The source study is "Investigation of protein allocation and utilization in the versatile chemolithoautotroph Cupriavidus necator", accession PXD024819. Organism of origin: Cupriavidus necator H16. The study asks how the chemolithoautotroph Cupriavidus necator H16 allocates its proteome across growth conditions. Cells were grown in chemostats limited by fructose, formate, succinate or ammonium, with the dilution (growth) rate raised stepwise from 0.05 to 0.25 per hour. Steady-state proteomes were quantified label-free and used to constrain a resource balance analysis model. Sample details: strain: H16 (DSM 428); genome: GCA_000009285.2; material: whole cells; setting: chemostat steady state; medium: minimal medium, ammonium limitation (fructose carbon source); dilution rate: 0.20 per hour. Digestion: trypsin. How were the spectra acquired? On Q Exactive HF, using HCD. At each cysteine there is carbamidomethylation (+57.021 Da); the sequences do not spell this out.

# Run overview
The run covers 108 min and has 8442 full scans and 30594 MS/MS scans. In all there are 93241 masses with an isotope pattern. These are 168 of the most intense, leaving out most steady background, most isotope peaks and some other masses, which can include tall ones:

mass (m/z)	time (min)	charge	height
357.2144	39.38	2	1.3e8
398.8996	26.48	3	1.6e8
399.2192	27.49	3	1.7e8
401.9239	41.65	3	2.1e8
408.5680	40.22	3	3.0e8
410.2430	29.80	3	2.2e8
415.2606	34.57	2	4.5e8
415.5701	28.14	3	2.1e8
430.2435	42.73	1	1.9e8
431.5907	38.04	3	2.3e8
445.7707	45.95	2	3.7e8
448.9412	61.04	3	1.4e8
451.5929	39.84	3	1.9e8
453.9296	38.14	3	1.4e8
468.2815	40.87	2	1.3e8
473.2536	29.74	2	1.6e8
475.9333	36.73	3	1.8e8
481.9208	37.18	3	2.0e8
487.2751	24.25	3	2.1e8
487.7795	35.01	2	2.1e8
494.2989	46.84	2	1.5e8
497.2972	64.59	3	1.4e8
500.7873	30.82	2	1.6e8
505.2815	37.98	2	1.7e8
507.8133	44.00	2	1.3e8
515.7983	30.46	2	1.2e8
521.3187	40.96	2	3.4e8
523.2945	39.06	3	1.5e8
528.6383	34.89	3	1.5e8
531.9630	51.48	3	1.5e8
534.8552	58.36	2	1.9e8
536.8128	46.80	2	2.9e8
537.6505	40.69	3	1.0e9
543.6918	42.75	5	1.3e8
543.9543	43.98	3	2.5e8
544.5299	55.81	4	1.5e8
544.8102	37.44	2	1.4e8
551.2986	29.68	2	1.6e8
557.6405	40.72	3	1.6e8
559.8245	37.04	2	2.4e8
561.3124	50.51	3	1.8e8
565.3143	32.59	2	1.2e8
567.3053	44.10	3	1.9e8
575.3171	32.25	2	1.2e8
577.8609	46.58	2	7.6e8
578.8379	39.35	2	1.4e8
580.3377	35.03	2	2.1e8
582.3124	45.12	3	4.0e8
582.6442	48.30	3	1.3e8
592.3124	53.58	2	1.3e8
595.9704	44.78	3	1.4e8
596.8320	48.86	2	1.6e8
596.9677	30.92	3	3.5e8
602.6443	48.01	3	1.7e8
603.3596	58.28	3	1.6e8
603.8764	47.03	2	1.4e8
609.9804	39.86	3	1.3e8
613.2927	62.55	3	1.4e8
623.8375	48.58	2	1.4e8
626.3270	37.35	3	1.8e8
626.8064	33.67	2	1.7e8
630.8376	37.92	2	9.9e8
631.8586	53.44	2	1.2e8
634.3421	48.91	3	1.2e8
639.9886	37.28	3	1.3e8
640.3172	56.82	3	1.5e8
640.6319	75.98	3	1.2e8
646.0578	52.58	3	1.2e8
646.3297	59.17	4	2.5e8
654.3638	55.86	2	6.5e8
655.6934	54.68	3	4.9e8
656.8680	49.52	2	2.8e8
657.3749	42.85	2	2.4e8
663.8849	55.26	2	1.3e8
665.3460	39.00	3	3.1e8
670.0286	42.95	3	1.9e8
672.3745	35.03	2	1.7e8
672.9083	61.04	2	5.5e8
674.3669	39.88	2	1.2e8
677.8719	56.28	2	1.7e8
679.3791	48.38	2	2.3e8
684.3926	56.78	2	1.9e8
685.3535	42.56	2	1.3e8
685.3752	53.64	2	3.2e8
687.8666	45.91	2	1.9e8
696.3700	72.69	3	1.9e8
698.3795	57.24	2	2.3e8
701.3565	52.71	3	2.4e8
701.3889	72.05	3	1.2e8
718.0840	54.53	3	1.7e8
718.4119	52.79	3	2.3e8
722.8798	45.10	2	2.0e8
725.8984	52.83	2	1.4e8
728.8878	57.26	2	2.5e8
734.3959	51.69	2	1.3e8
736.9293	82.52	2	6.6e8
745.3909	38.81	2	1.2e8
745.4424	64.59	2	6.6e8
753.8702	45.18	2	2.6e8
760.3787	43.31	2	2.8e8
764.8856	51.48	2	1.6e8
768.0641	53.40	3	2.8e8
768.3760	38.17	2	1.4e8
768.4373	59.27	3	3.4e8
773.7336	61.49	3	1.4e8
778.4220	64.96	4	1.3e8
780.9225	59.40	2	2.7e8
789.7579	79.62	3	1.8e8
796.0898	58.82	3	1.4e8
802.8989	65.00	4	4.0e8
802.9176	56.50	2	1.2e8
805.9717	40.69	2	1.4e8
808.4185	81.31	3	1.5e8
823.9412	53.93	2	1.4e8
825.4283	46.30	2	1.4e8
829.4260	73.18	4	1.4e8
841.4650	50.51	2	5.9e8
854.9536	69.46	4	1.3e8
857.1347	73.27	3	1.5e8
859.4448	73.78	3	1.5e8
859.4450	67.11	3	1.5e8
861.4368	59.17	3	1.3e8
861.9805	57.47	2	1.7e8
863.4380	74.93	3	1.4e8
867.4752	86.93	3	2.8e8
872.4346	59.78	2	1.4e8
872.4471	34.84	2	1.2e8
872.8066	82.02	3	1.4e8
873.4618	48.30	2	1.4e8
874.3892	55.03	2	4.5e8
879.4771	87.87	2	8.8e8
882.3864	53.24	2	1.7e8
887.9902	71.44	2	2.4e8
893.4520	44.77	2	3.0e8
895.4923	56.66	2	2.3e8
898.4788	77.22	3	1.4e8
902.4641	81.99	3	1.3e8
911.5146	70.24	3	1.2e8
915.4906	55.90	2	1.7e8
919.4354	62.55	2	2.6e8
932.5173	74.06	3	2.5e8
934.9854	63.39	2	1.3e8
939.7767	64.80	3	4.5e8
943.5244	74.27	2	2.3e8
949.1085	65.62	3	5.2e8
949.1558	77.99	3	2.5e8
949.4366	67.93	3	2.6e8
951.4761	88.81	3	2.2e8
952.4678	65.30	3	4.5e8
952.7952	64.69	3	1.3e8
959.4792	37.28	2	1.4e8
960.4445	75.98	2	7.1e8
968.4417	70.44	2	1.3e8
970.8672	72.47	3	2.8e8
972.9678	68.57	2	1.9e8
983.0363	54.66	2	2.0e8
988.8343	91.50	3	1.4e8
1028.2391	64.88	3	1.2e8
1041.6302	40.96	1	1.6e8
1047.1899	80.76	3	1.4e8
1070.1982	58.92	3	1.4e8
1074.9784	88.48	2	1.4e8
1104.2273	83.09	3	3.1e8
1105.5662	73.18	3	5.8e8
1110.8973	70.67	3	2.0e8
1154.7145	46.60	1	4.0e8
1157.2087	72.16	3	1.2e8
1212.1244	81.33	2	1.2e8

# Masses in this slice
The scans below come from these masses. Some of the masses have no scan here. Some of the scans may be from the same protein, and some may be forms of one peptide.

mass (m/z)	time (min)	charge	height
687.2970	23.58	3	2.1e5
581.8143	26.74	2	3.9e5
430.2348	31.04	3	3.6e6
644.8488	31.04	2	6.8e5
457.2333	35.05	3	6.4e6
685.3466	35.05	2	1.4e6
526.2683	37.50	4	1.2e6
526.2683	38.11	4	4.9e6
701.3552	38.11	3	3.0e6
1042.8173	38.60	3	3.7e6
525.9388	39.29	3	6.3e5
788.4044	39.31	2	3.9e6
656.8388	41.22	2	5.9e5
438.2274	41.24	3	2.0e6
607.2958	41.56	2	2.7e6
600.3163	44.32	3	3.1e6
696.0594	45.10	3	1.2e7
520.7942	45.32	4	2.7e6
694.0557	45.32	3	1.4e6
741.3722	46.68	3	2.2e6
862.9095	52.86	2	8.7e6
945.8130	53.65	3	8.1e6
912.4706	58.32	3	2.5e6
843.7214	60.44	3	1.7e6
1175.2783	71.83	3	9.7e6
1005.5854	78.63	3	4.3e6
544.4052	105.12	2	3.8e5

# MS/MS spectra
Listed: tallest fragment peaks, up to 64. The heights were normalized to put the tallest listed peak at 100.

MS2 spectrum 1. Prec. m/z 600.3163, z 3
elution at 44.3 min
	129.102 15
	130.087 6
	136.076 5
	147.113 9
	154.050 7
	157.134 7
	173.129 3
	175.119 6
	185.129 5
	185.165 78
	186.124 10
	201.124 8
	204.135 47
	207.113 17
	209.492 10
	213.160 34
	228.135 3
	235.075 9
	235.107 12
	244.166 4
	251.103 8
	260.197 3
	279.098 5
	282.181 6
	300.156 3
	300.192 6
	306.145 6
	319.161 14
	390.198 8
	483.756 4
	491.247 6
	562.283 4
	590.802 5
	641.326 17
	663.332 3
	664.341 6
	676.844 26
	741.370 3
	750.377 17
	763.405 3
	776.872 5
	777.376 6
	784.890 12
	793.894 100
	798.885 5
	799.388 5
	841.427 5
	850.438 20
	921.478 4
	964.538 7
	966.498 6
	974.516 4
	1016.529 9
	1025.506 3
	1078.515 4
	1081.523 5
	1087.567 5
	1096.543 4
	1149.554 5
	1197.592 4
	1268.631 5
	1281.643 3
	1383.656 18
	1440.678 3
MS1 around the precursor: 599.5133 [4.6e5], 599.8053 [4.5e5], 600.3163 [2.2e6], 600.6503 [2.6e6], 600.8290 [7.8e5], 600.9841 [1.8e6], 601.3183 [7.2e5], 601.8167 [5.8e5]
Annotated peaks: 129.102 [y1-H2O], 130.087 [y1-NH3], 147.113 [y1], 173.129 [LS-CO internal], 185.165 [a2], 186.124 [y2-H2O], 201.124 [LS internal], 204.135 [y2], 207.113 [SF-CO internal], 213.160 [b2], 235.107 [SF internal], 282.181 [b3-H2O], 300.192 [b3], 306.145 [SFA internal], 319.161 [y3], 390.198 [y4], 483.756 [y9^2], 491.247 [y5], 562.283 [y6], 590.802 [y11^2], 641.326 [y12^2], 663.332 [y7], 676.844 [y13^2], 741.370 [y14-H2O^2], 750.377 [y14^2], 784.890 [y15-H2O^2], 793.894 [y15^2], 841.427 [y16-H2O^2], 850.438 [y16^2], 966.498 [y9], 1081.523 [y10], 1281.643 [y12]
Best match: VLSFATVDRFTATADGK (almost certain)
From: Pilus assembly protein PilL (E6A55_34010, A0AAF1D5N0)

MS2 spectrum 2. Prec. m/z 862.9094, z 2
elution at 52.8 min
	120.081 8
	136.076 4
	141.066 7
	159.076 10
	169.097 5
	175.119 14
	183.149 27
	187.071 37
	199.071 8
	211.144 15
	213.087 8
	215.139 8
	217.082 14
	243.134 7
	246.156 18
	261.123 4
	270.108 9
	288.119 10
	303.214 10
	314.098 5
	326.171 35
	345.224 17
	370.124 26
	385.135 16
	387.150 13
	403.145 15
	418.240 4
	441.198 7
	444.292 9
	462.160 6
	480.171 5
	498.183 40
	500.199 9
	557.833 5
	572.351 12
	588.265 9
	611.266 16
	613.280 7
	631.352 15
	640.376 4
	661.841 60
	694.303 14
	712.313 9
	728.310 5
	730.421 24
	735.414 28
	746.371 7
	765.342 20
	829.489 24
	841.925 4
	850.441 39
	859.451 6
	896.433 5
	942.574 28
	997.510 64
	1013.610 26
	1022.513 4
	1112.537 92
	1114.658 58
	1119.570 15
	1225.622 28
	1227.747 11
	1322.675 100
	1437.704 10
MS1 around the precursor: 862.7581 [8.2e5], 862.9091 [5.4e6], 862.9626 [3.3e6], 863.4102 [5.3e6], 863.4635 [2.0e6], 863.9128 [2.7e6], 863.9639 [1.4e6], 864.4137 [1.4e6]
Annotated peaks: 120.081 [imm. F], 136.076 [imm. Y], 159.076 [a2], 175.119 [y1], 183.149 [PL-CO internal], 187.071 [b2], 199.071 [DT-H2O internal], 211.144 [PL internal], 213.087 [DP internal], 217.082 [DT internal], 246.156 [y2], 270.108 [b3-H2O], 288.119 [b3], 326.171 [DPL internal], 345.224 [y3], 385.135 [b4-H2O], 403.145 [b4], 441.198 [DPLD internal], 444.292 [y4], 500.199 [b5], 572.351 [y5], 588.265 [PLDFD internal], 613.280 [b6], 661.841 [y11^2], 728.310 [b7], 735.414 [y6], 850.441 [y7], 997.510 [y8], 1112.537 [y9], 1225.622 [y10], 1322.675 [y11], 1437.704 [y12]
Best match: ADTDPLDFDYQVVAR (almost certain)
From: Pilus assembly protein PilL (E6A55_34010, A0AAF1D5N0)

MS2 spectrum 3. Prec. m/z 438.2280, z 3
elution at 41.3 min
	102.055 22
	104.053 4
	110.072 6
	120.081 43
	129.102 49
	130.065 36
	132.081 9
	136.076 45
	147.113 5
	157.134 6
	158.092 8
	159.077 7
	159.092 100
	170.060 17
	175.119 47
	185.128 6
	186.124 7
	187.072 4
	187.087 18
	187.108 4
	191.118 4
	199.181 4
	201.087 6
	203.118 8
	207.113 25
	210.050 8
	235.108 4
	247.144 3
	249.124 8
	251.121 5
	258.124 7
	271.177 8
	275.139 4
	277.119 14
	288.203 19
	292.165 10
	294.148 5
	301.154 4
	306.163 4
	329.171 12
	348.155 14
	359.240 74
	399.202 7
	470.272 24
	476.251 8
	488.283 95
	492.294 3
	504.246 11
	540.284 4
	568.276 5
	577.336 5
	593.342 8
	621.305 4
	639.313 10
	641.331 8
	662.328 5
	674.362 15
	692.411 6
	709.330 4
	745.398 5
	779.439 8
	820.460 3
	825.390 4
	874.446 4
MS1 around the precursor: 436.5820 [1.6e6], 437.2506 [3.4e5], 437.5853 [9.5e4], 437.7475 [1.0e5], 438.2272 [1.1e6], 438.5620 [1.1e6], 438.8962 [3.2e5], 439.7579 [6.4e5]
Annotated peaks: 102.055 [imm. E], 120.081 [imm. F], 136.076 [imm. Y], 157.134 [AL-CO internal], 158.092 [y1-NH3], 159.092 [imm. W], 175.119 [y1], 185.128 [AL internal], 201.087 [EA internal], 249.124 [FE-CO internal], 258.124 [AW internal], 271.177 [y2-NH3], 275.139 [b2-NH3], 277.119 [FE internal], 288.203 [y2], 292.165 [b2], 329.171 [y5-NH3^2], 348.155 [FEA internal], 359.240 [y3], 470.272 [y4-H2O], 476.251 [KFEA internal], 488.283 [y4], 540.284 [a4], 568.276 [b4], 621.305 [b5-H2O], 639.313 [b5], 674.362 [y5], 745.398 [y6], 825.390 [b6], 874.446 [y7]
Best match: YKFEAWEALR (almost certain)
From: Acyl-CoA-binding protein (H16_A2119, Q0K9V3)

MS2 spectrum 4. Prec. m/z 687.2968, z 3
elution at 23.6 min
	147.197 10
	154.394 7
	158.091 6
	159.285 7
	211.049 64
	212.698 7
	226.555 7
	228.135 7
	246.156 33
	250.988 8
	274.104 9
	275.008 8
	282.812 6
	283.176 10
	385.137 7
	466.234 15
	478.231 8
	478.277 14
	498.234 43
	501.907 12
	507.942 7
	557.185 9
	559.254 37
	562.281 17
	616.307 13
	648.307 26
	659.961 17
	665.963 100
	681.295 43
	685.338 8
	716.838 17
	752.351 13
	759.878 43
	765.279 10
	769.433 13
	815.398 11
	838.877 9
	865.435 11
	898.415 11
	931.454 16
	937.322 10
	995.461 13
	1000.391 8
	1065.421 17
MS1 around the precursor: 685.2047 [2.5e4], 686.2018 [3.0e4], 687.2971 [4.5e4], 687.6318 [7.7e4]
Annotated peaks: 158.091 [y1-NH3], 274.104 [GSE internal], 283.176 [KPG internal], 385.137 [b4], 466.234 [y9-CH4SO^2], 478.277 [y4], 498.234 [y9^2], 557.185 [b6], 562.281 [y10^2], 616.307 [y12-CH4SO^2], 648.307 [y12^2], 665.963 [p-CH4SO^3], 681.295 [p-H2O^3], 716.838 [y13^2], 752.351 [y14^2], 765.279 [b8], 898.415 [y8], 937.322 [b10], 995.461 [y9], 1065.421 [b11]
Best match: [-17.0265]-QGSEGDAHGDKPGM[+15.9949]TDFVGR (highly likely)
From: Acyl-CoA-binding protein (H16_A2119, Q0K9V3)

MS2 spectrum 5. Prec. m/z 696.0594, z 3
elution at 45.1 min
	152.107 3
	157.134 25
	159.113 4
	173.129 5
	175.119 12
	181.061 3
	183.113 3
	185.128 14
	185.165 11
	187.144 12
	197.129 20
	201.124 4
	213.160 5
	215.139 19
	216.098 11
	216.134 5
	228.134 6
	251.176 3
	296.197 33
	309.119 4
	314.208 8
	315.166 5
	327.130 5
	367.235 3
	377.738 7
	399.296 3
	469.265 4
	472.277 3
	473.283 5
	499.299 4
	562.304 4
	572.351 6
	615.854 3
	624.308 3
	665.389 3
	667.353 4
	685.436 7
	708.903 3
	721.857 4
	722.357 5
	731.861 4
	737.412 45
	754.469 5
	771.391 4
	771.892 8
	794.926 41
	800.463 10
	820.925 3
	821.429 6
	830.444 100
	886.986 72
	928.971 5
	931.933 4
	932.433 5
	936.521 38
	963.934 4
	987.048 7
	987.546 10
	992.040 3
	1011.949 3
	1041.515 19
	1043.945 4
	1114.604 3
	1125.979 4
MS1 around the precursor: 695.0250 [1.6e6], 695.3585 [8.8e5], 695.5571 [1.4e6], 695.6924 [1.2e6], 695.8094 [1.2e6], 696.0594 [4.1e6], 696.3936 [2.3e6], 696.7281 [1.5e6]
Annotated peaks: 173.129 [TV-CO internal], 175.119 [y1], 183.113 [TV-H2O internal], 185.165 [VI-CO internal], 187.144 [a2], 197.129 [b2-H2O], 201.124 [TV internal], 213.160 [VI internal], 215.139 [b2], 228.134 [QV internal], 296.197 [b3-H2O], 314.208 [b3], 377.738 [y6^2], 499.299 [y4], 615.854 [y10^2], 665.389 [y11^2], 708.903 [y12^2], 737.412 [y13^2], 754.469 [y6], 794.926 [y14^2], 830.444 [y15^2], 886.986 [y16^2], 936.521 [y17^2], 987.048 [y18^2], 987.546 [y18^2 M+1], 1114.604 [y9-NH3]
Best match: LTVIADGSVVYVDRVPQVR (almost certain)
From: Pilus assembly protein PilL (E6A55_34010, A0AAF1D5N0)
Probably co-isolated: ALESQYCGEM[+15.9949]MHSDWHDLVANIR [z=4] - 185.128 [b2], 473.283 [y4], 572.351 [y5], 685.436 [y6], 800.463 [y7]

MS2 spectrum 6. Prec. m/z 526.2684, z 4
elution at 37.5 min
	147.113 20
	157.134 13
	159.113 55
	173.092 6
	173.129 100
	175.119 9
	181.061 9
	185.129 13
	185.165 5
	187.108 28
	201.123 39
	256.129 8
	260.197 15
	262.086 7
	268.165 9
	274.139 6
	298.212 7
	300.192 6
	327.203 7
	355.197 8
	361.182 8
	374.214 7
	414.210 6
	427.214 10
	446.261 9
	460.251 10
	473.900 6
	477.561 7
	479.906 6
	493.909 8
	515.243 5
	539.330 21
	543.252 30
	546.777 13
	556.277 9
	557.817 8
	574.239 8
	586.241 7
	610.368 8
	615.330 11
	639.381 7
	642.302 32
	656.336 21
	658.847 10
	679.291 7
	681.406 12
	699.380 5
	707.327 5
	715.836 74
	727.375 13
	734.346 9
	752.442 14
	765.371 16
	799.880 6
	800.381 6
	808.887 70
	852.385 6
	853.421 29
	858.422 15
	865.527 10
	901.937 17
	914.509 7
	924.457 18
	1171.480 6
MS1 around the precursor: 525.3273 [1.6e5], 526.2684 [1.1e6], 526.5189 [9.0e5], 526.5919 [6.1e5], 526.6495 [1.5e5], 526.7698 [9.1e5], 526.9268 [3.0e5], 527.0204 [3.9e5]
Annotated peaks: 147.113 [y1], 159.113 [VS-CO internal], 173.129 [a2], 187.108 [VS internal], 201.123 [b2], 256.129 [SVS-H2O internal], 260.197 [y2], 274.139 [SVS internal], 300.192 [b3], 446.261 [y4], 477.561 [y12^3], 556.277 [y9^2], 642.302 [y11^2], 699.380 [y6-H2O], 707.327 [y12-NH3^2], 715.836 [y12^2], 765.371 [y13^2], 799.880 [y14-H2O^2], 800.381 [y14-NH3^2], 808.887 [y14^2], 858.422 [y15^2], 901.937 [y16^2]
Best match: SLVSVSVFGDEHQRN[+0.9840]GELK (highly likely)
From: Pilus assembly protein PilL (E6A55_34010, A0AAF1D5N0)

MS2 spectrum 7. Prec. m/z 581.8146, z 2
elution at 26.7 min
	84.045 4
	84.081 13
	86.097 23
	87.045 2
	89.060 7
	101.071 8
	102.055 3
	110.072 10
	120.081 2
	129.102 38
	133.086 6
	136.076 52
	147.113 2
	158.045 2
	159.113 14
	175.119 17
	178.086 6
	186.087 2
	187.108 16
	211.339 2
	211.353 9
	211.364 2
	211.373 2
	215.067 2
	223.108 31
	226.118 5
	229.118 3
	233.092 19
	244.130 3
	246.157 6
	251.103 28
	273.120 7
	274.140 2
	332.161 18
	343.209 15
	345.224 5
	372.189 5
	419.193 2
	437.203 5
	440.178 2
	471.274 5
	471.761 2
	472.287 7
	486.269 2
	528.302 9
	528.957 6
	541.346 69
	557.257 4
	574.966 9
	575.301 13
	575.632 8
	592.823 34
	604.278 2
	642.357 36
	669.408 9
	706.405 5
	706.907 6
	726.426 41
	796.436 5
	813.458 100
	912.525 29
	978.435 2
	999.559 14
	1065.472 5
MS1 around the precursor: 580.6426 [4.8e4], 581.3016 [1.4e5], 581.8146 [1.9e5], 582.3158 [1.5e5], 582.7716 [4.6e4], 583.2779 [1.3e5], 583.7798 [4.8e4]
Annotated peaks: 84.045 [imm. Q-NH3], 101.071 [imm. Q], 136.076 [imm. Y], 159.113 [SV-CO internal], 175.119 [y1], 186.087 [GQ internal], 187.108 [SV internal], 223.108 [a2], 226.118 [QP internal], 233.092 [b2-H2O], 244.130 [VSG internal], 246.157 [y2], 251.103 [b2], 273.120 [SGQ internal], 274.140 [SVS internal], 332.161 [b3-H2O], 345.224 [y3], 372.189 [VSGQ internal], 419.193 [b4-H2O], 437.203 [b4], 541.346 [y5], 604.278 [b6-H2O], 669.408 [y6], 726.426 [y7], 796.436 [y8-NH3], 813.458 [y8], 912.525 [y9], 999.559 [y10]
Best match: YSVSGQPVVAR (almost certain)
From: Pilus assembly protein PilL (E6A55_34010, A0AAF1D5N0)

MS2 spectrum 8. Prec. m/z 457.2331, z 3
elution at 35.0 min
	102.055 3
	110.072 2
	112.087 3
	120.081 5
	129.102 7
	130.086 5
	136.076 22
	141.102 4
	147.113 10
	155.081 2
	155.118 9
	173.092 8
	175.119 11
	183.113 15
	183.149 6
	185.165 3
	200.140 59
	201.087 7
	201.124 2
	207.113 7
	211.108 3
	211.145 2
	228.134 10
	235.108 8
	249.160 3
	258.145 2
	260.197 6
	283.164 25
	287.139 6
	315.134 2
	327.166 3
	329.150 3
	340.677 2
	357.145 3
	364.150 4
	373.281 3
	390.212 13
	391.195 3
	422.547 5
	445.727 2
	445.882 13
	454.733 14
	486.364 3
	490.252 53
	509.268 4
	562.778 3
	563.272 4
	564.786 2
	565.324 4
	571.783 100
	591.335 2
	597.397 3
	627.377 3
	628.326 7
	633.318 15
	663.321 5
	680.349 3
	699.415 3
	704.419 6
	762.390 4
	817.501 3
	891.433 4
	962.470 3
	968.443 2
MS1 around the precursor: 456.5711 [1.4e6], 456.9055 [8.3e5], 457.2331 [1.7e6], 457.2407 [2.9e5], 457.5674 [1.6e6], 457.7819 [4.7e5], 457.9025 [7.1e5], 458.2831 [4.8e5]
Annotated peaks: 102.055 [imm. E], 112.087 [imm. R-NH3], 120.081 [imm. F], 136.076 [imm. Y], 173.092 [AE-CO internal], 175.119 [y1], 200.140 [a2], 201.087 [AE internal], 207.113 [YA-CO internal], 211.108 [b2-NH3], 228.134 [b2], 235.108 [YA internal], 283.164 [y4^2], 340.677 [y5^2], 364.150 [YAE internal], 390.212 [y6^2], 391.195 [b3], 445.727 [y7-H2O^2], 454.733 [y7^2], 490.252 [y8^2], 562.778 [y9-H2O^2], 563.272 [y9-NH3^2], 565.324 [y4], 571.783 [y9^2], 628.326 [y10^2], 663.321 [y5-NH3], 680.349 [y5], 762.390 [y6-NH3], 891.433 [y7-NH3], 962.470 [y8-NH3]
Best match: NLYAEVDFSRR (almost certain)
From: Pilus assembly protein PilL (E6A55_34010, A0AAF1D5N0)

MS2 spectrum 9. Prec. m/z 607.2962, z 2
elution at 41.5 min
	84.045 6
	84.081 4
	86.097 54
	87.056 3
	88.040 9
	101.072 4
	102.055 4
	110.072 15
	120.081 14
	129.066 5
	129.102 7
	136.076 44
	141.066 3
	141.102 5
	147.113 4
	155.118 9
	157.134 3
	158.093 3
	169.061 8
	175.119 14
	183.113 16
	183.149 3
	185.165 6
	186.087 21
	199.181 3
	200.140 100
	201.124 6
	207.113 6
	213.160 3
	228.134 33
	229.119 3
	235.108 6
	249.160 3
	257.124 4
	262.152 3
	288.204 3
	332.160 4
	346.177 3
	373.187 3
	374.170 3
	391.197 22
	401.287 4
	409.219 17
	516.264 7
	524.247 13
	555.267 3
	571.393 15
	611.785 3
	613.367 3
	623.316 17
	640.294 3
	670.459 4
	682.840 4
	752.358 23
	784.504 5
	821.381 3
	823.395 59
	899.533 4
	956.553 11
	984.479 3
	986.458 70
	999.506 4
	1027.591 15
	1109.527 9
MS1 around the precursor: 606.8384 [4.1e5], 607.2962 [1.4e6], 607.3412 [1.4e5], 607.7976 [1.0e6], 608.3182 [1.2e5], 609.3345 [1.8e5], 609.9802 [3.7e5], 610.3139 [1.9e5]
Against scan 8, the neutral mass is about 156.10 Da lighter. Recurring here: scan 8's b2, b3 and y1. Shifted by that mass: that scan's y4 to 409.219 (y3 here), y5 to 524.247 (y4 here).
Annotated peaks: 84.045 [imm. E-H2O], 86.097 [imm. L/I], 87.056 [a1], 88.040 [imm. D], 102.055 [imm. E], 120.081 [imm. F], 136.076 [imm. Y], 158.093 [y1-NH3], 175.119 [y1], 200.140 [a2], 201.124 [EV-CO internal], 207.113 [YA-CO internal], 228.134 [b2], 229.119 [EV internal], 235.108 [YA internal], 262.152 [y2], 373.187 [b3-H2O], 374.170 [b3-NH3], 391.197 [b3], 409.219 [y3], 524.247 [y4], 623.316 [y5], 752.358 [y6], 823.395 [y7], 986.458 [y8]
Best match: NLYAEVDFSR (almost certain)
From: Pilus assembly protein PilL (E6A55_34010, A0AAF1D5N0)

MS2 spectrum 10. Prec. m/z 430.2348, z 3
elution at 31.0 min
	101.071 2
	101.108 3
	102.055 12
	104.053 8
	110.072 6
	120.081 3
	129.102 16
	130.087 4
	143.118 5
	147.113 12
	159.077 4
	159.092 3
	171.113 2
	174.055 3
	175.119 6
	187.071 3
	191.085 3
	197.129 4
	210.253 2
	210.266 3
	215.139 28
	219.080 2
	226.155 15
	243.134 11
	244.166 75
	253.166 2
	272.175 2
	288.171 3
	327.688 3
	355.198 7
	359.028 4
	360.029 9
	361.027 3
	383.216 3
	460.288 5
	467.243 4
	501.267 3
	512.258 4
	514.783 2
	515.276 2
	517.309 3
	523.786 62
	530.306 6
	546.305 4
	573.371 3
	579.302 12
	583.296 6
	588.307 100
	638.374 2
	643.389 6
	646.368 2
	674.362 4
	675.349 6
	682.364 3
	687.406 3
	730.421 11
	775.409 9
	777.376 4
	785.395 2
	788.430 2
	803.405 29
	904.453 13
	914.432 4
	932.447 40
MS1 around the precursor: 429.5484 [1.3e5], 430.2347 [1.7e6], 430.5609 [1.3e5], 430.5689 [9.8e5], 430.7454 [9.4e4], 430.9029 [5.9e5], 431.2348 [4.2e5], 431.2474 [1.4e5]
Annotated peaks: 101.071 [imm. Q], 101.108 [imm. K], 102.055 [imm. E], 120.081 [imm. F], 129.102 [y1-H2O], 130.087 [y1-NH3], 147.113 [y1], 215.139 [a2], 226.155 [y2-H2O], 243.134 [b2], 244.166 [y2], 355.198 [y3-H2O], 467.243 [y7^2], 501.267 [y4], 514.783 [y8-H2O^2], 515.276 [y8-NH3^2], 523.786 [y8^2], 546.305 [EIRF internal], 579.302 [y9-H2O^2], 588.307 [y9^2], 777.376 [y6], 788.430 [b6]
Best match: IEIRFEQEPK (almost certain)
From: Pilus assembly protein PilL (E6A55_34010, A0AAF1D5N0)

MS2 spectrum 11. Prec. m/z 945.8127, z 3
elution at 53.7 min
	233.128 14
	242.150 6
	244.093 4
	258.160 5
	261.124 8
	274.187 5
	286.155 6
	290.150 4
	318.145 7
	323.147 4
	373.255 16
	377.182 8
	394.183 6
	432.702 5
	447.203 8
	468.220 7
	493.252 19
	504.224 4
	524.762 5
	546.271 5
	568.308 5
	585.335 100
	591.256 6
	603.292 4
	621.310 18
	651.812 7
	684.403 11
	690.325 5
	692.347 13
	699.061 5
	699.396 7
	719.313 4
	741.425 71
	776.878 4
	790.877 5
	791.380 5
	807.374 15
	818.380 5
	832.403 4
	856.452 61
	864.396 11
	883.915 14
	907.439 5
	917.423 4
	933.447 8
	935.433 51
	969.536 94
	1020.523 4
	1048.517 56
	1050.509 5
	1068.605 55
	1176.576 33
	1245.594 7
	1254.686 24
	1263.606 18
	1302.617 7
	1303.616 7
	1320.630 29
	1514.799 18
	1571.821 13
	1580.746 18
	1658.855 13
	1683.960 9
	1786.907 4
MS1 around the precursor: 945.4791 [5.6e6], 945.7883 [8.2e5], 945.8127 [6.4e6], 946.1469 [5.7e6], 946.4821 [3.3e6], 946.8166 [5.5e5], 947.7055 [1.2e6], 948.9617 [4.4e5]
Annotated peaks: 233.128 [PY-CO internal], 242.150 [IQ internal], 244.093 [ADG internal], 258.160 [WV-CO internal], 261.124 [PY internal], 274.187 [y2], 286.155 [WV internal], 318.145 [GPY internal], 323.147 [b3], 373.255 [y3], 394.183 [b4], 432.702 [b9^2], 447.203 [PYW internal], 468.220 [b10^2], 493.252 [b5], 504.224 [GPYW internal], 524.762 [b11^2], 546.271 [PYWV internal], 568.308 [y5-NH3], 585.335 [y5], 621.310 [b6], 651.812 [b14-H2O^2], 684.403 [y6], 692.347 [b7], 741.425 [y7], 790.877 [b16^2], 791.380 [b16^2 M+1], 807.374 [b8], 856.452 [y8], 864.396 [b9], 883.915 [b17^2], 907.439 [a10], 917.423 [b10-H2O], 933.447 [b18^2], 935.433 [b10], 969.536 [y9], 1020.523 [a11], 1048.517 [b11], 1068.605 [y10], 1176.576 [b12], 1245.594 [b13-H2O], 1254.686 [y11], 1263.606 [b13], 1302.617 [b14-H2O], 1303.616 [b14-H2O M+1], 1320.630 [b14], 1514.799 [y13], 1571.821 [y14], 1580.746 [b16], 1658.855 [y15], 1786.907 [y16]
Best match: HGQAVQADGAIQSGPYWVIDGVPDVVR picked at isotope +1 (almost certain)
From: Pilus assembly protein PilL (E6A55_34010, A0AAF1D5N0)

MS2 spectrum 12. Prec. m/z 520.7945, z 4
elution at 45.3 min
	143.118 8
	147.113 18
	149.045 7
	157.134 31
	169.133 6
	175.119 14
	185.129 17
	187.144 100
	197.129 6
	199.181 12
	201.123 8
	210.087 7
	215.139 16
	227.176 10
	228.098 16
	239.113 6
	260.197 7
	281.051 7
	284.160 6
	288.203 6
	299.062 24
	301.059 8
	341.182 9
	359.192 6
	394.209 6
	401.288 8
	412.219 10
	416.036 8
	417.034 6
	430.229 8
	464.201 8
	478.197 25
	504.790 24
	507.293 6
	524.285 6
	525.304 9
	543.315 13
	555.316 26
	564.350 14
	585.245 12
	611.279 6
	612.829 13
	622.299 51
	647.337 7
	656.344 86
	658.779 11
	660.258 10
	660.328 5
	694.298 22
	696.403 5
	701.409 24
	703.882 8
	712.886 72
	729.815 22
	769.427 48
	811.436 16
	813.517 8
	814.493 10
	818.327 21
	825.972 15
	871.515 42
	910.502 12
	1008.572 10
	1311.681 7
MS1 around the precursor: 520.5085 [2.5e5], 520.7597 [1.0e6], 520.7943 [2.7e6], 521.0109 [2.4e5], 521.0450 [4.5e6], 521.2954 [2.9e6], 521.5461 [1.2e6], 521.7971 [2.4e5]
Annotated peaks: 157.134 [a2], 175.119 [y1], 185.129 [b2], 187.144 [TL-CO internal], 197.129 [TL-H2O internal], 199.181 [LL-CO internal], 201.123 [IS internal], 215.139 [TL internal], 227.176 [LL internal], 239.113 [TH internal], 288.203 [y2], 359.192 [GSTL internal], 401.288 [y3], 412.219 [b5-H2O], 430.229 [b5], 504.790 [y8^2], 525.304 [b6-H2O], 543.315 [b6], 555.316 [y9^2], 564.350 [y4], 612.829 [y10^2], 647.337 [y11-H2O^2], 656.344 [y11^2], 701.409 [y5], 703.882 [y12-H2O^2], 712.886 [y12^2], 769.427 [y13^2], 814.493 [y6], 825.972 [y14^2], 871.515 [y7], 1008.572 [y8], 1311.681 [y11]
Best match: LAGSTLLISDTHGIHYLIR (almost certain)
From: DUF1854 domain-containing protein (H16_A0777, Q0KDJ7)

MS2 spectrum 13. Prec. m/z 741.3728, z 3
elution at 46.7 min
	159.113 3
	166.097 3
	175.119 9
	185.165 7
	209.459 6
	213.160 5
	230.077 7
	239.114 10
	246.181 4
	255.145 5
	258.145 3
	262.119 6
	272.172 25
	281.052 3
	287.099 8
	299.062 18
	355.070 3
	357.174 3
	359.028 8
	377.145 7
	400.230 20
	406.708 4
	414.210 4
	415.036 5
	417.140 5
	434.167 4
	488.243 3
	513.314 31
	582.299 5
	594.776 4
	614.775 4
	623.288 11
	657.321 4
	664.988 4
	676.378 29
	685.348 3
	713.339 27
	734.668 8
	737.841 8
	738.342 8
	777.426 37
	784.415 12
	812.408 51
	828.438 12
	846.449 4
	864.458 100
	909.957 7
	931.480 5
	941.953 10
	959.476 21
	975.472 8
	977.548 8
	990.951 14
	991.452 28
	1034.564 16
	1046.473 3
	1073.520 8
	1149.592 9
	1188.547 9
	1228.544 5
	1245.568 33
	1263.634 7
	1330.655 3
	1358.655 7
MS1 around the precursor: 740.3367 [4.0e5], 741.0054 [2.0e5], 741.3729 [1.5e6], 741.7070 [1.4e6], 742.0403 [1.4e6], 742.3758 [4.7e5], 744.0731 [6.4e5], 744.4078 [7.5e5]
Annotated peaks: 175.119 [y1], 230.077 [ND internal], 255.145 [y2-NH3], 258.145 [GLS internal], 262.119 [FN internal], 272.172 [y2], 287.099 [NDG internal], 357.174 [b7^2], 377.145 [FND internal], 400.230 [y3], 406.708 [b8^2], 414.210 [b4], 434.167 [FNDG internal], 513.314 [y4], 582.299 [b6], 594.776 [b11^2], 614.775 [b12-NH3^2], 623.288 [b12^2], 676.378 [y5], 685.348 [a7], 713.339 [b7], 777.426 [y6], 784.415 [a8], 812.408 [b8], 846.449 [y7-H2O], 864.458 [y7], 931.480 [a9], 959.476 [b9], 977.548 [y8], 1034.564 [y9], 1073.520 [b10], 1149.592 [y10], 1188.547 [b11], 1228.544 [b12-NH3], 1245.568 [b12], 1263.634 [y11], 1330.655 [a13], 1358.655 [b13]
Best match: AADRPAMVFNDGLSTYIQPR (almost certain)
From: Pilus assembly protein PilL (E6A55_34010, A0AAF1D5N0)

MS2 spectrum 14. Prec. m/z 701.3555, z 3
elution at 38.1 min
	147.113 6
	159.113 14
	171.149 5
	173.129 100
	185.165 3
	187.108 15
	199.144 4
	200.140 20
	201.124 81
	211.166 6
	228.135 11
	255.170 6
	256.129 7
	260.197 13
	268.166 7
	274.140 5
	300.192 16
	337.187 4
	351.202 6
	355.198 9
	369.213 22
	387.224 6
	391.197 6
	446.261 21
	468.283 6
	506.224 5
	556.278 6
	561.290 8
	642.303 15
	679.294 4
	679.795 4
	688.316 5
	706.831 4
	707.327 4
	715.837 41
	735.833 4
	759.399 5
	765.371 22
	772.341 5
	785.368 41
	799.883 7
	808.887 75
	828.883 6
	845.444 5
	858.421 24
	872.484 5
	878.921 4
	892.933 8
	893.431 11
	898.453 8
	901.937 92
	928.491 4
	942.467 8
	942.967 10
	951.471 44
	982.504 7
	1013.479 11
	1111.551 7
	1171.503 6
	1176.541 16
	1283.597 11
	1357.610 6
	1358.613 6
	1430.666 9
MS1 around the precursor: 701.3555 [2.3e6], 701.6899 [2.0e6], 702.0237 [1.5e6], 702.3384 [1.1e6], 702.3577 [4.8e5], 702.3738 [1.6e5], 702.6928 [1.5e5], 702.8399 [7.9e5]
The same neutral mass as scan 6, in a different charge state. Shared peaks include that scan's y4, y9^2, y11^2, y12^2, y13^2, y14^2, y15^2 and y16^2.
Annotated peaks: 147.113 [y1], 159.113 [VS-CO internal], 173.129 [a2], 187.108 [VS internal], 201.124 [b2], 256.129 [SVS-H2O internal], 260.197 [y2], 274.140 [SVS internal], 300.192 [b3], 369.213 [b4-H2O], 387.224 [b4], 391.197 [SVFG internal], 446.261 [y4], 468.283 [b5-H2O], 556.278 [y9^2], 561.290 [y5], 642.303 [y11^2], 706.831 [y12-H2O^2], 707.327 [y12-NH3^2], 715.837 [y12^2], 765.371 [y13^2], 799.883 [y14-H2O^2], 808.887 [y14^2], 845.444 [y7], 858.421 [y15^2], 892.933 [y16-H2O^2], 893.431 [y16-NH3^2], 901.937 [y16^2], 942.467 [y17-H2O^2], 942.967 [y17-NH3^2], 951.471 [y17^2], 982.504 [y8], 1111.551 [y9], 1283.597 [y11], 1430.666 [y12]
Best match: SLVSVSVFGDEHQRN[+0.9840]GELK (almost certain)
From: Pilus assembly protein PilL (E6A55_34010, A0AAF1D5N0)

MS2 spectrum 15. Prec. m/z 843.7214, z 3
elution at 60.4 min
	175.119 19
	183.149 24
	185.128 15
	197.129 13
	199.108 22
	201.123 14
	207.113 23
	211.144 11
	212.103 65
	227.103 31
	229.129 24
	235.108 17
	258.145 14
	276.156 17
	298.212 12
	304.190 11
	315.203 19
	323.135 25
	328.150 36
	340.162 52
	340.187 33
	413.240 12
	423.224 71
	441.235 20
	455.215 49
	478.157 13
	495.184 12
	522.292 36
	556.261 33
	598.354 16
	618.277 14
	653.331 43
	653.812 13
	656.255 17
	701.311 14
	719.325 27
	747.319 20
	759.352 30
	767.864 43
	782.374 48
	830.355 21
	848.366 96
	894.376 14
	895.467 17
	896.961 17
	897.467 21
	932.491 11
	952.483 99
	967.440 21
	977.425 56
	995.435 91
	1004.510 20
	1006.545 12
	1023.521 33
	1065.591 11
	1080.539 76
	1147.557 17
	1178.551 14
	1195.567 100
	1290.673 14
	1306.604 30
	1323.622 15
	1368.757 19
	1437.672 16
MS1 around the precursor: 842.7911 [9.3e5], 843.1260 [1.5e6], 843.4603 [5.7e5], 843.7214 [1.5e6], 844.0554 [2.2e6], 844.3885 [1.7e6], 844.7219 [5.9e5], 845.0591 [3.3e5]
Annotated peaks: 199.108 [b2], 212.103 [PN internal], 227.103 [PE internal], 258.145 [y2-H2O], 276.156 [y2], 328.150 [b3], 340.162 [PNQ internal], 340.187 [PEI internal], 413.240 [a4], 423.224 [y3], 441.235 [b4], 455.215 [PEID internal], 522.292 [y4], 556.261 [b5], 618.277 [PEIDY internal], 653.331 [y5], 701.311 [b6-H2O], 719.325 [b6], 747.319 [PEIDYE internal], 759.352 [y14-NH3^2], 767.864 [y14^2], 782.374 [y6], 830.355 [b7-H2O], 848.366 [b7], 895.467 [y7], 952.483 [y8], 967.440 [a8], 977.425 [b8-H2O], 995.435 [b8], 1023.521 [y9], 1080.539 [y10], 1178.551 [y11-NH3], 1195.567 [y11], 1306.604 [y12-NH3], 1323.622 [y12], 1437.672 [y13]
Best match: TPEIDYEFPNQN[+0.9840]GAGLEMVFEK (almost certain)
From: Pilus assembly protein PilL (E6A55_34010, A0AAF1D5N0)

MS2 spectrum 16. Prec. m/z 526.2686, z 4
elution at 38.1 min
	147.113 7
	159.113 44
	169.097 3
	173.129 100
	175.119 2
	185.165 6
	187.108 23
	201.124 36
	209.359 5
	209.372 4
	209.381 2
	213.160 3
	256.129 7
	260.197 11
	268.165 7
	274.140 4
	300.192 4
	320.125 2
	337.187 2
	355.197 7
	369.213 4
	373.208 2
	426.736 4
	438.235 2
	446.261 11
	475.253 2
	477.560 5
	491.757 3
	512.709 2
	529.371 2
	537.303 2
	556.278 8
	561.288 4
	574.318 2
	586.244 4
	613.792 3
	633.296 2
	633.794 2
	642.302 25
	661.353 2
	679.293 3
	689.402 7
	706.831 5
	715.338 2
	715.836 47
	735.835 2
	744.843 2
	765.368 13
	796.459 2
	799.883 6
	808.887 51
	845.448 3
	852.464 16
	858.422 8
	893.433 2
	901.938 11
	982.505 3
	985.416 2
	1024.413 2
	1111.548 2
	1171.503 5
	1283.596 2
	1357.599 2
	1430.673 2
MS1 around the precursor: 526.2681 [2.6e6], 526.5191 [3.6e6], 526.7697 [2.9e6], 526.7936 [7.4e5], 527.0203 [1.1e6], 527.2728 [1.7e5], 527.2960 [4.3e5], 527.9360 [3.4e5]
Same neutral mass as scan 14, in a different charge state and at about the same time. Shared peaks include that scan's y11, y11^2, y12, y12^2, y13^2, y14^2, y15^2 and y16^2.
Annotated peaks: 147.113 [y1], 159.113 [VS-CO internal], 169.097 [VS-H2O internal], 173.129 [a2], 185.165 [LV-CO internal], 187.108 [VS internal], 201.124 [b2], 213.160 [LV internal], 256.129 [SVS-H2O internal], 260.197 [y2], 274.140 [SVS internal], 300.192 [b3], 320.125 [FGD internal], 369.213 [b4-H2O], 373.208 [VSVS internal], 446.261 [y4], 477.560 [y12^3], 491.757 [y8^2], 556.278 [y9^2], 561.288 [y5], 613.792 [y10^2], 633.296 [y11-H2O^2], 633.794 [y11-NH3^2], 642.302 [y11^2], 706.831 [y12-H2O^2], 715.836 [y12^2], 765.368 [y13^2], 799.883 [y14-H2O^2], 808.887 [y14^2], 845.448 [y7], 858.422 [y15^2], 901.938 [y16^2], 982.505 [y8], 1111.548 [y9], 1283.596 [y11], 1430.673 [y12]
Best match: SLVSVSVFGDEHQRN[+0.9840]GELK (almost certain)
From: Pilus assembly protein PilL (E6A55_34010, A0AAF1D5N0)

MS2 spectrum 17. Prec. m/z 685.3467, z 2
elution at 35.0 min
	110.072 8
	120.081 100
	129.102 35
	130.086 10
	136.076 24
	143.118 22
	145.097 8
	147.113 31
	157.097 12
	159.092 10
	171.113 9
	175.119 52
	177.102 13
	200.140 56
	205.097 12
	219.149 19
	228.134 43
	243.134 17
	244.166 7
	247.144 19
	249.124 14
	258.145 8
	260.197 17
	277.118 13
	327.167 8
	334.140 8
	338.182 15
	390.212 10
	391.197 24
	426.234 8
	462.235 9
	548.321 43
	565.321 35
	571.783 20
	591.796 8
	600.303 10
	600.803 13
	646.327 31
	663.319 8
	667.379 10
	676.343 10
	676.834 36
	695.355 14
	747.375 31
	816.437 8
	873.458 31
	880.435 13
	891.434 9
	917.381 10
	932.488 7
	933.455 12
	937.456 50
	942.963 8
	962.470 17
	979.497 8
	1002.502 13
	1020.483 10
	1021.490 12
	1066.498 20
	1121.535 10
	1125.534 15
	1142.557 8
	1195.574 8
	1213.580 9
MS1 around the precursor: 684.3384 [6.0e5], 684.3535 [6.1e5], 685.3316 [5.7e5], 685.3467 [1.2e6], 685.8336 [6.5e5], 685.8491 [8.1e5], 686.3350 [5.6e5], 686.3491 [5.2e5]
The same neutral mass as scan 8, in a different charge state and at about the same time. Shared peaks include that scan's b2, b3, y1, y4, y6^2 and y9^2.
Annotated peaks: 120.081 [imm. F], 136.076 [imm. Y], 175.119 [y1], 200.140 [a2], 228.134 [b2], 390.212 [y6^2], 391.197 [b3], 462.235 [b4], 565.321 [y4], 571.783 [y9^2], 663.319 [y5-NH3], 676.343 [p-H2O^2], 676.834 [p-NH3^2], 891.434 [y7-NH3], 962.470 [y8-NH3], 979.497 [y8], 1125.534 [y9-NH3], 1142.557 [y9], 1195.574 [b10]
Best match: NLYAEVDFSRR (almost certain)
From: Pilus assembly protein PilL (E6A55_34010, A0AAF1D5N0)
Probably co-isolated: VGFEGGQM[+15.9949]PLYR [z=2] - 157.097 [b2], 338.182 [y2], 548.321 [y4], 695.355 [y5], 880.435 [y7], 937.456 [y8], 1066.498 [y9]

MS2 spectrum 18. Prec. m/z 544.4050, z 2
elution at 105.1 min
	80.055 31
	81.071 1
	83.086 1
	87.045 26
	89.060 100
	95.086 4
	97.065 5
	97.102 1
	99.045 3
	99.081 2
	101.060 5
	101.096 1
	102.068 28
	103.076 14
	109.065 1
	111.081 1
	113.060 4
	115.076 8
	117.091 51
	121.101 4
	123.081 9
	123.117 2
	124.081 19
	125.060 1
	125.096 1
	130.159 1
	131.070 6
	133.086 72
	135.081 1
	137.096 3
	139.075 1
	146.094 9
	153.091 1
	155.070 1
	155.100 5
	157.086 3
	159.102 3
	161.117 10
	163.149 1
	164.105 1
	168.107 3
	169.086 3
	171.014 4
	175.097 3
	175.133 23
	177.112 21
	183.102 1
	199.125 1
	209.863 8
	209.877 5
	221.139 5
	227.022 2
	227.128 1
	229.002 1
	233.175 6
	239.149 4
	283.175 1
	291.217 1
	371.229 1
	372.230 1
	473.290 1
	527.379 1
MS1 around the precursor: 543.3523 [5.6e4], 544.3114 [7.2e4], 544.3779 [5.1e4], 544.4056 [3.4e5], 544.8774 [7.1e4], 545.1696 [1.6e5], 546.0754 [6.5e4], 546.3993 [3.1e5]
Annotated peaks: none made
Best match: no confident match

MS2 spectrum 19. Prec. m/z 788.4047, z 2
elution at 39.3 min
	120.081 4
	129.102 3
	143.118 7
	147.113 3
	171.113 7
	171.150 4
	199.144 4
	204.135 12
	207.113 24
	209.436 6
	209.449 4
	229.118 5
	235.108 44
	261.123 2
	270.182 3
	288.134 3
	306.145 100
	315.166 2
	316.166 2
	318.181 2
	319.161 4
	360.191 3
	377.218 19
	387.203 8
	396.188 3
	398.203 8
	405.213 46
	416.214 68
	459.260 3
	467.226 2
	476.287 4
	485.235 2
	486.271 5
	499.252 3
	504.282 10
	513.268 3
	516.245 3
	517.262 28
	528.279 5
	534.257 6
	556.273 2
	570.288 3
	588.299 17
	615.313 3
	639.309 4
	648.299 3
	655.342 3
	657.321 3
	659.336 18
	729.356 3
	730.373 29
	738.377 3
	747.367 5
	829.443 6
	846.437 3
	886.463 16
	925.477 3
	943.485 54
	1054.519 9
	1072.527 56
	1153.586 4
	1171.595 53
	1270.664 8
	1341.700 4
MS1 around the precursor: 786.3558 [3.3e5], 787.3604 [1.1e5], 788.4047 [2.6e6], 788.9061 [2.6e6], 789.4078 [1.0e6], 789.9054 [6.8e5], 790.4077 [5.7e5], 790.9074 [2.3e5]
Annotated peaks: 120.081 [imm. F], 129.102 [y1-H2O], 143.118 [AV-CO internal], 147.113 [y1], 171.113 [AV internal], 171.150 [VV-CO internal], 199.144 [VV internal], 204.135 [y2], 207.113 [a2], 229.118 [VE internal], 235.108 [b2], 270.182 [AVV internal], 288.134 [b3-H2O], 306.145 [b3], 315.166 [AAAT internal], 318.181 [FAV internal], 319.161 [y3], 377.218 [a4], 387.203 [b4-H2O], 398.203 [y4-H2O], 405.213 [b4], 416.214 [y4], 476.287 [a5], 486.271 [b5-H2O], 499.252 [y5-H2O], 504.282 [b5], 517.262 [y5], 570.288 [y6-H2O], 588.299 [y6], 615.313 [b6-H2O], 659.336 [y7], 729.356 [b8-H2O], 730.373 [y8], 747.367 [b8], 829.443 [y9], 846.437 [b9], 886.463 [y10], 925.477 [y11-H2O], 943.485 [y11], 1054.519 [y12-H2O], 1072.527 [y12], 1153.586 [y13-H2O], 1171.595 [y13], 1270.664 [y14], 1341.700 [y15]
Best match: SFAVVEGGVAAATPDGK (almost certain)
From: Pilus assembly protein PilL (E6A55_34010, A0AAF1D5N0)

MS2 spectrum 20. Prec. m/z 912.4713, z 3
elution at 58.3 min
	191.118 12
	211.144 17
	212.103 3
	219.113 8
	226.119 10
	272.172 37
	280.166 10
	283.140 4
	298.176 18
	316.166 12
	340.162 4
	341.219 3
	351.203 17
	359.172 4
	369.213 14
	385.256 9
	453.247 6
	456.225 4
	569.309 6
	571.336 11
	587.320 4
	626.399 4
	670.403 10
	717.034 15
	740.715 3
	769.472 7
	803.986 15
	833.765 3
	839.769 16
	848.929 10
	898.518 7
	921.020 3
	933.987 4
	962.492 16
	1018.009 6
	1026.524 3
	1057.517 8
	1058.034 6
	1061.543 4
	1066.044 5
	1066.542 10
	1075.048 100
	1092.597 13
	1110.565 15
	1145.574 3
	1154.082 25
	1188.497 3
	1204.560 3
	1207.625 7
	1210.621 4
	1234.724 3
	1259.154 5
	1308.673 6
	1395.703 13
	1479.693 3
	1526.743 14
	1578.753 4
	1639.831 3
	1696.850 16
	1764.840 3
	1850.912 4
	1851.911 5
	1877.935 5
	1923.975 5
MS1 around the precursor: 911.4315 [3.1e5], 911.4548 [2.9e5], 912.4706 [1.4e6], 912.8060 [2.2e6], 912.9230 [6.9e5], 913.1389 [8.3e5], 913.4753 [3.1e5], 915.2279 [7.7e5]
Annotated peaks: 191.118 [a2], 211.144 [PI internal], 219.113 [b2], 226.119 [PQ internal], 272.172 [y2], 280.166 [PIS-H2O internal], 283.140 [PQG internal], 298.176 [PIS internal], 316.166 [b3], 340.162 [PQGG internal], 341.219 [GIGL internal], 369.213 [PISA internal], 385.256 [y3], 453.247 [PQGGI internal], 569.309 [b6-H2O], 571.336 [y4], 587.320 [b6], 670.403 [y5], 769.472 [y6], 839.769 [y24^3], 848.929 [y15^2], 898.518 [y7], 933.987 [y17^2], 962.492 [y18^2], 1018.009 [y19-NH3^2], 1026.524 [y19^2], 1066.044 [y20-H2O^2], 1066.542 [y20-NH3^2], 1075.048 [y20^2], 1092.597 [y9], 1110.565 [y21^2], 1145.574 [y22-NH3^2], 1154.082 [y22^2], 1207.625 [y10], 1210.621 [y23^2], 1259.154 [y24^2], 1308.673 [y11], 1395.703 [y12], 1526.743 [y13], 1639.831 [y14], 1696.850 [y15], 1923.975 [y18]
Best match: AFPISAPQGGIGLMSTDGHEVVWIPR (almost certain)
From: DUF1854 domain-containing protein (H16_A0777, Q0KDJ7)

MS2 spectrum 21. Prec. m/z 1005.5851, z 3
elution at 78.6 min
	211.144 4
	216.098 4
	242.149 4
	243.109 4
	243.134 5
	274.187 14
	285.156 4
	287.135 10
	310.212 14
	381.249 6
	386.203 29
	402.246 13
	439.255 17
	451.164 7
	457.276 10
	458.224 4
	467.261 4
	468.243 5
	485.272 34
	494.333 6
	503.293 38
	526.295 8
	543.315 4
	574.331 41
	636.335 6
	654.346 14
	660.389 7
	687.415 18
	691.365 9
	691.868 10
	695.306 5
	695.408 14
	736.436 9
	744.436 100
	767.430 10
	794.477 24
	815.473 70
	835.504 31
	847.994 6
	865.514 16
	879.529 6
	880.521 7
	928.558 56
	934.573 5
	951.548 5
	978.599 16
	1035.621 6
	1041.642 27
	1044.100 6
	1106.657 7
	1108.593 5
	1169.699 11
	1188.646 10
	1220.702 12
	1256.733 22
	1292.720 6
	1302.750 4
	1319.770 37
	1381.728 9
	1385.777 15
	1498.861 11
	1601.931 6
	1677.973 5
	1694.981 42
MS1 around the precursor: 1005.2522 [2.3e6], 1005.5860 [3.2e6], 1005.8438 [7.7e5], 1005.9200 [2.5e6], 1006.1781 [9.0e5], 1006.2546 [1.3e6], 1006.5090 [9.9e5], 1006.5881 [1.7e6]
Annotated peaks: 211.144 [PL internal], 216.098 [SQ internal], 242.149 [QL internal], 243.109 [GAN internal], 243.134 [LE internal], 274.187 [y2], 285.156 [GQV internal], 287.135 [TGQ internal], 310.212 [VPL internal], 381.249 [PLVA internal], 386.203 [b4], 402.246 [y3], 439.255 [PVLE internal], 457.276 [a5], 458.224 [LESQ internal], 467.261 [b5-H2O], 468.243 [b5-NH3], 485.272 [b5], 494.333 [PLVAL internal], 503.293 [y4], 574.331 [y5], 654.346 [PVLESQ internal], 687.415 [y6], 695.408 [b7], 744.436 [y7], 794.477 [b8], 815.473 [y8], 847.994 [y16^2], 865.514 [b9], 928.558 [y9], 978.599 [b10], 1035.621 [b11], 1041.642 [y10], 1106.657 [b12], 1169.699 [y11], 1220.702 [b13], 1256.733 [y12], 1302.750 [b14-NH3], 1319.770 [b14], 1385.777 [y13], 1498.861 [y14], 1694.981 [y16]
Best match: VTGQVPLVALGANVPVLESQLLAGLATQVR picked at isotope +1 (almost certain)
From: Flp pilus assembly protein CpaB (cpaB2, Q0K4T9)

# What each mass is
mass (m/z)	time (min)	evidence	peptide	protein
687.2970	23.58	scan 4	[-17.0265]-QGSEGDAHGDKPGM[+15.9949]TDFVGR	Acyl-CoA-binding protein (Q0K9V3)
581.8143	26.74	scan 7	YSVSGQPVVAR	Pilus assembly protein PilL (A0AAF1D5N0)
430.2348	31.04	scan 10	IEIRFEQEPK	Pilus assembly protein PilL (A0AAF1D5N0)
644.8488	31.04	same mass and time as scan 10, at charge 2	IEIRFEQEPK	Pilus assembly protein PilL (A0AAF1D5N0)
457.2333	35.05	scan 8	NLYAEVDFSRR	Pilus assembly protein PilL (A0AAF1D5N0)
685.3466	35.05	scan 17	NLYAEVDFSRR	Pilus assembly protein PilL (A0AAF1D5N0)
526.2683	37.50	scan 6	SLVSVSVFGDEHQRN[+0.9840]GELK	Pilus assembly protein PilL (A0AAF1D5N0)
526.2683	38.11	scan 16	SLVSVSVFGDEHQRN[+0.9840]GELK	Pilus assembly protein PilL (A0AAF1D5N0)
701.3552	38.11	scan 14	SLVSVSVFGDEHQRN[+0.9840]GELK	Pilus assembly protein PilL (A0AAF1D5N0)
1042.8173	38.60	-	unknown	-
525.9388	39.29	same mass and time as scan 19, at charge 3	SFAVVEGGVAAATPDGK	Pilus assembly protein PilL (A0AAF1D5N0)
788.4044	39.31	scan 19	SFAVVEGGVAAATPDGK	Pilus assembly protein PilL (A0AAF1D5N0)
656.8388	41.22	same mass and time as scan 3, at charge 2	YKFEAWEALR	Acyl-CoA-binding protein (Q0K9V3)
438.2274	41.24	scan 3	YKFEAWEALR	Acyl-CoA-binding protein (Q0K9V3)
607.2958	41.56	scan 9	NLYAEVDFSR	Pilus assembly protein PilL (A0AAF1D5N0)
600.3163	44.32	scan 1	VLSFATVDRFTATADGK	Pilus assembly protein PilL (A0AAF1D5N0)
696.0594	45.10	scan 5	LTVIADGSVVYVDRVPQVR	Pilus assembly protein PilL (A0AAF1D5N0)
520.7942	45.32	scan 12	LAGSTLLISDTHGIHYLIR	DUF1854 domain-containing protein (Q0KDJ7)
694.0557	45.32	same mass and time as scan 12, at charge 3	LAGSTLLISDTHGIHYLIR	DUF1854 domain-containing protein (Q0KDJ7)
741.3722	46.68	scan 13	AADRPAMVFNDGLSTYIQPR	Pilus assembly protein PilL (A0AAF1D5N0)
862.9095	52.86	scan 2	ADTDPLDFDYQVVAR	Pilus assembly protein PilL (A0AAF1D5N0)
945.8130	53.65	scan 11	HGQAVQADGAIQSGPYWVIDGVPDVVR picked at isotope +1	Pilus assembly protein PilL (A0AAF1D5N0)
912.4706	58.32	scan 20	AFPISAPQGGIGLMSTDGHEVVWIPR	DUF1854 domain-containing protein (Q0KDJ7)
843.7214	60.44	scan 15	TPEIDYEFPNQN[+0.9840]GAGLEMVFEK	Pilus assembly protein PilL (A0AAF1D5N0)
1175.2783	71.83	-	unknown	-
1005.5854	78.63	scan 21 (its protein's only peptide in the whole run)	VTGQVPLVALGANVPVLESQLLAGLATQVR picked at isotope +1	cpaB2 (rests on one peptide)
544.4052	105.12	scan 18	unknown	-

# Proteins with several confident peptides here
- Scans 1, 2, 5, 6, 7, 8, 9, 10, 11, 13, 14, 15, 16, 17 and 19: 12 peptides of Pilus assembly protein PilL (E6A55_34010, A0AAF1D5N0). These scans cover residues 20-92, 190-200, 211-227, 277-286, 308-324, 331-352, 363-381 and 394-412 of its 422 residues.
- Scans 3 and 4: 2 peptides of Acyl-CoA-binding protein (H16_A2119, Q0K9V3). These scans cover residues 36-65 of its 89 residues.
- Scans 12 and 20: 2 peptides of DUF1854 domain-containing protein (H16_A0777, Q0KDJ7). These scans cover residues 42-67 and 129-147 of its 164 residues.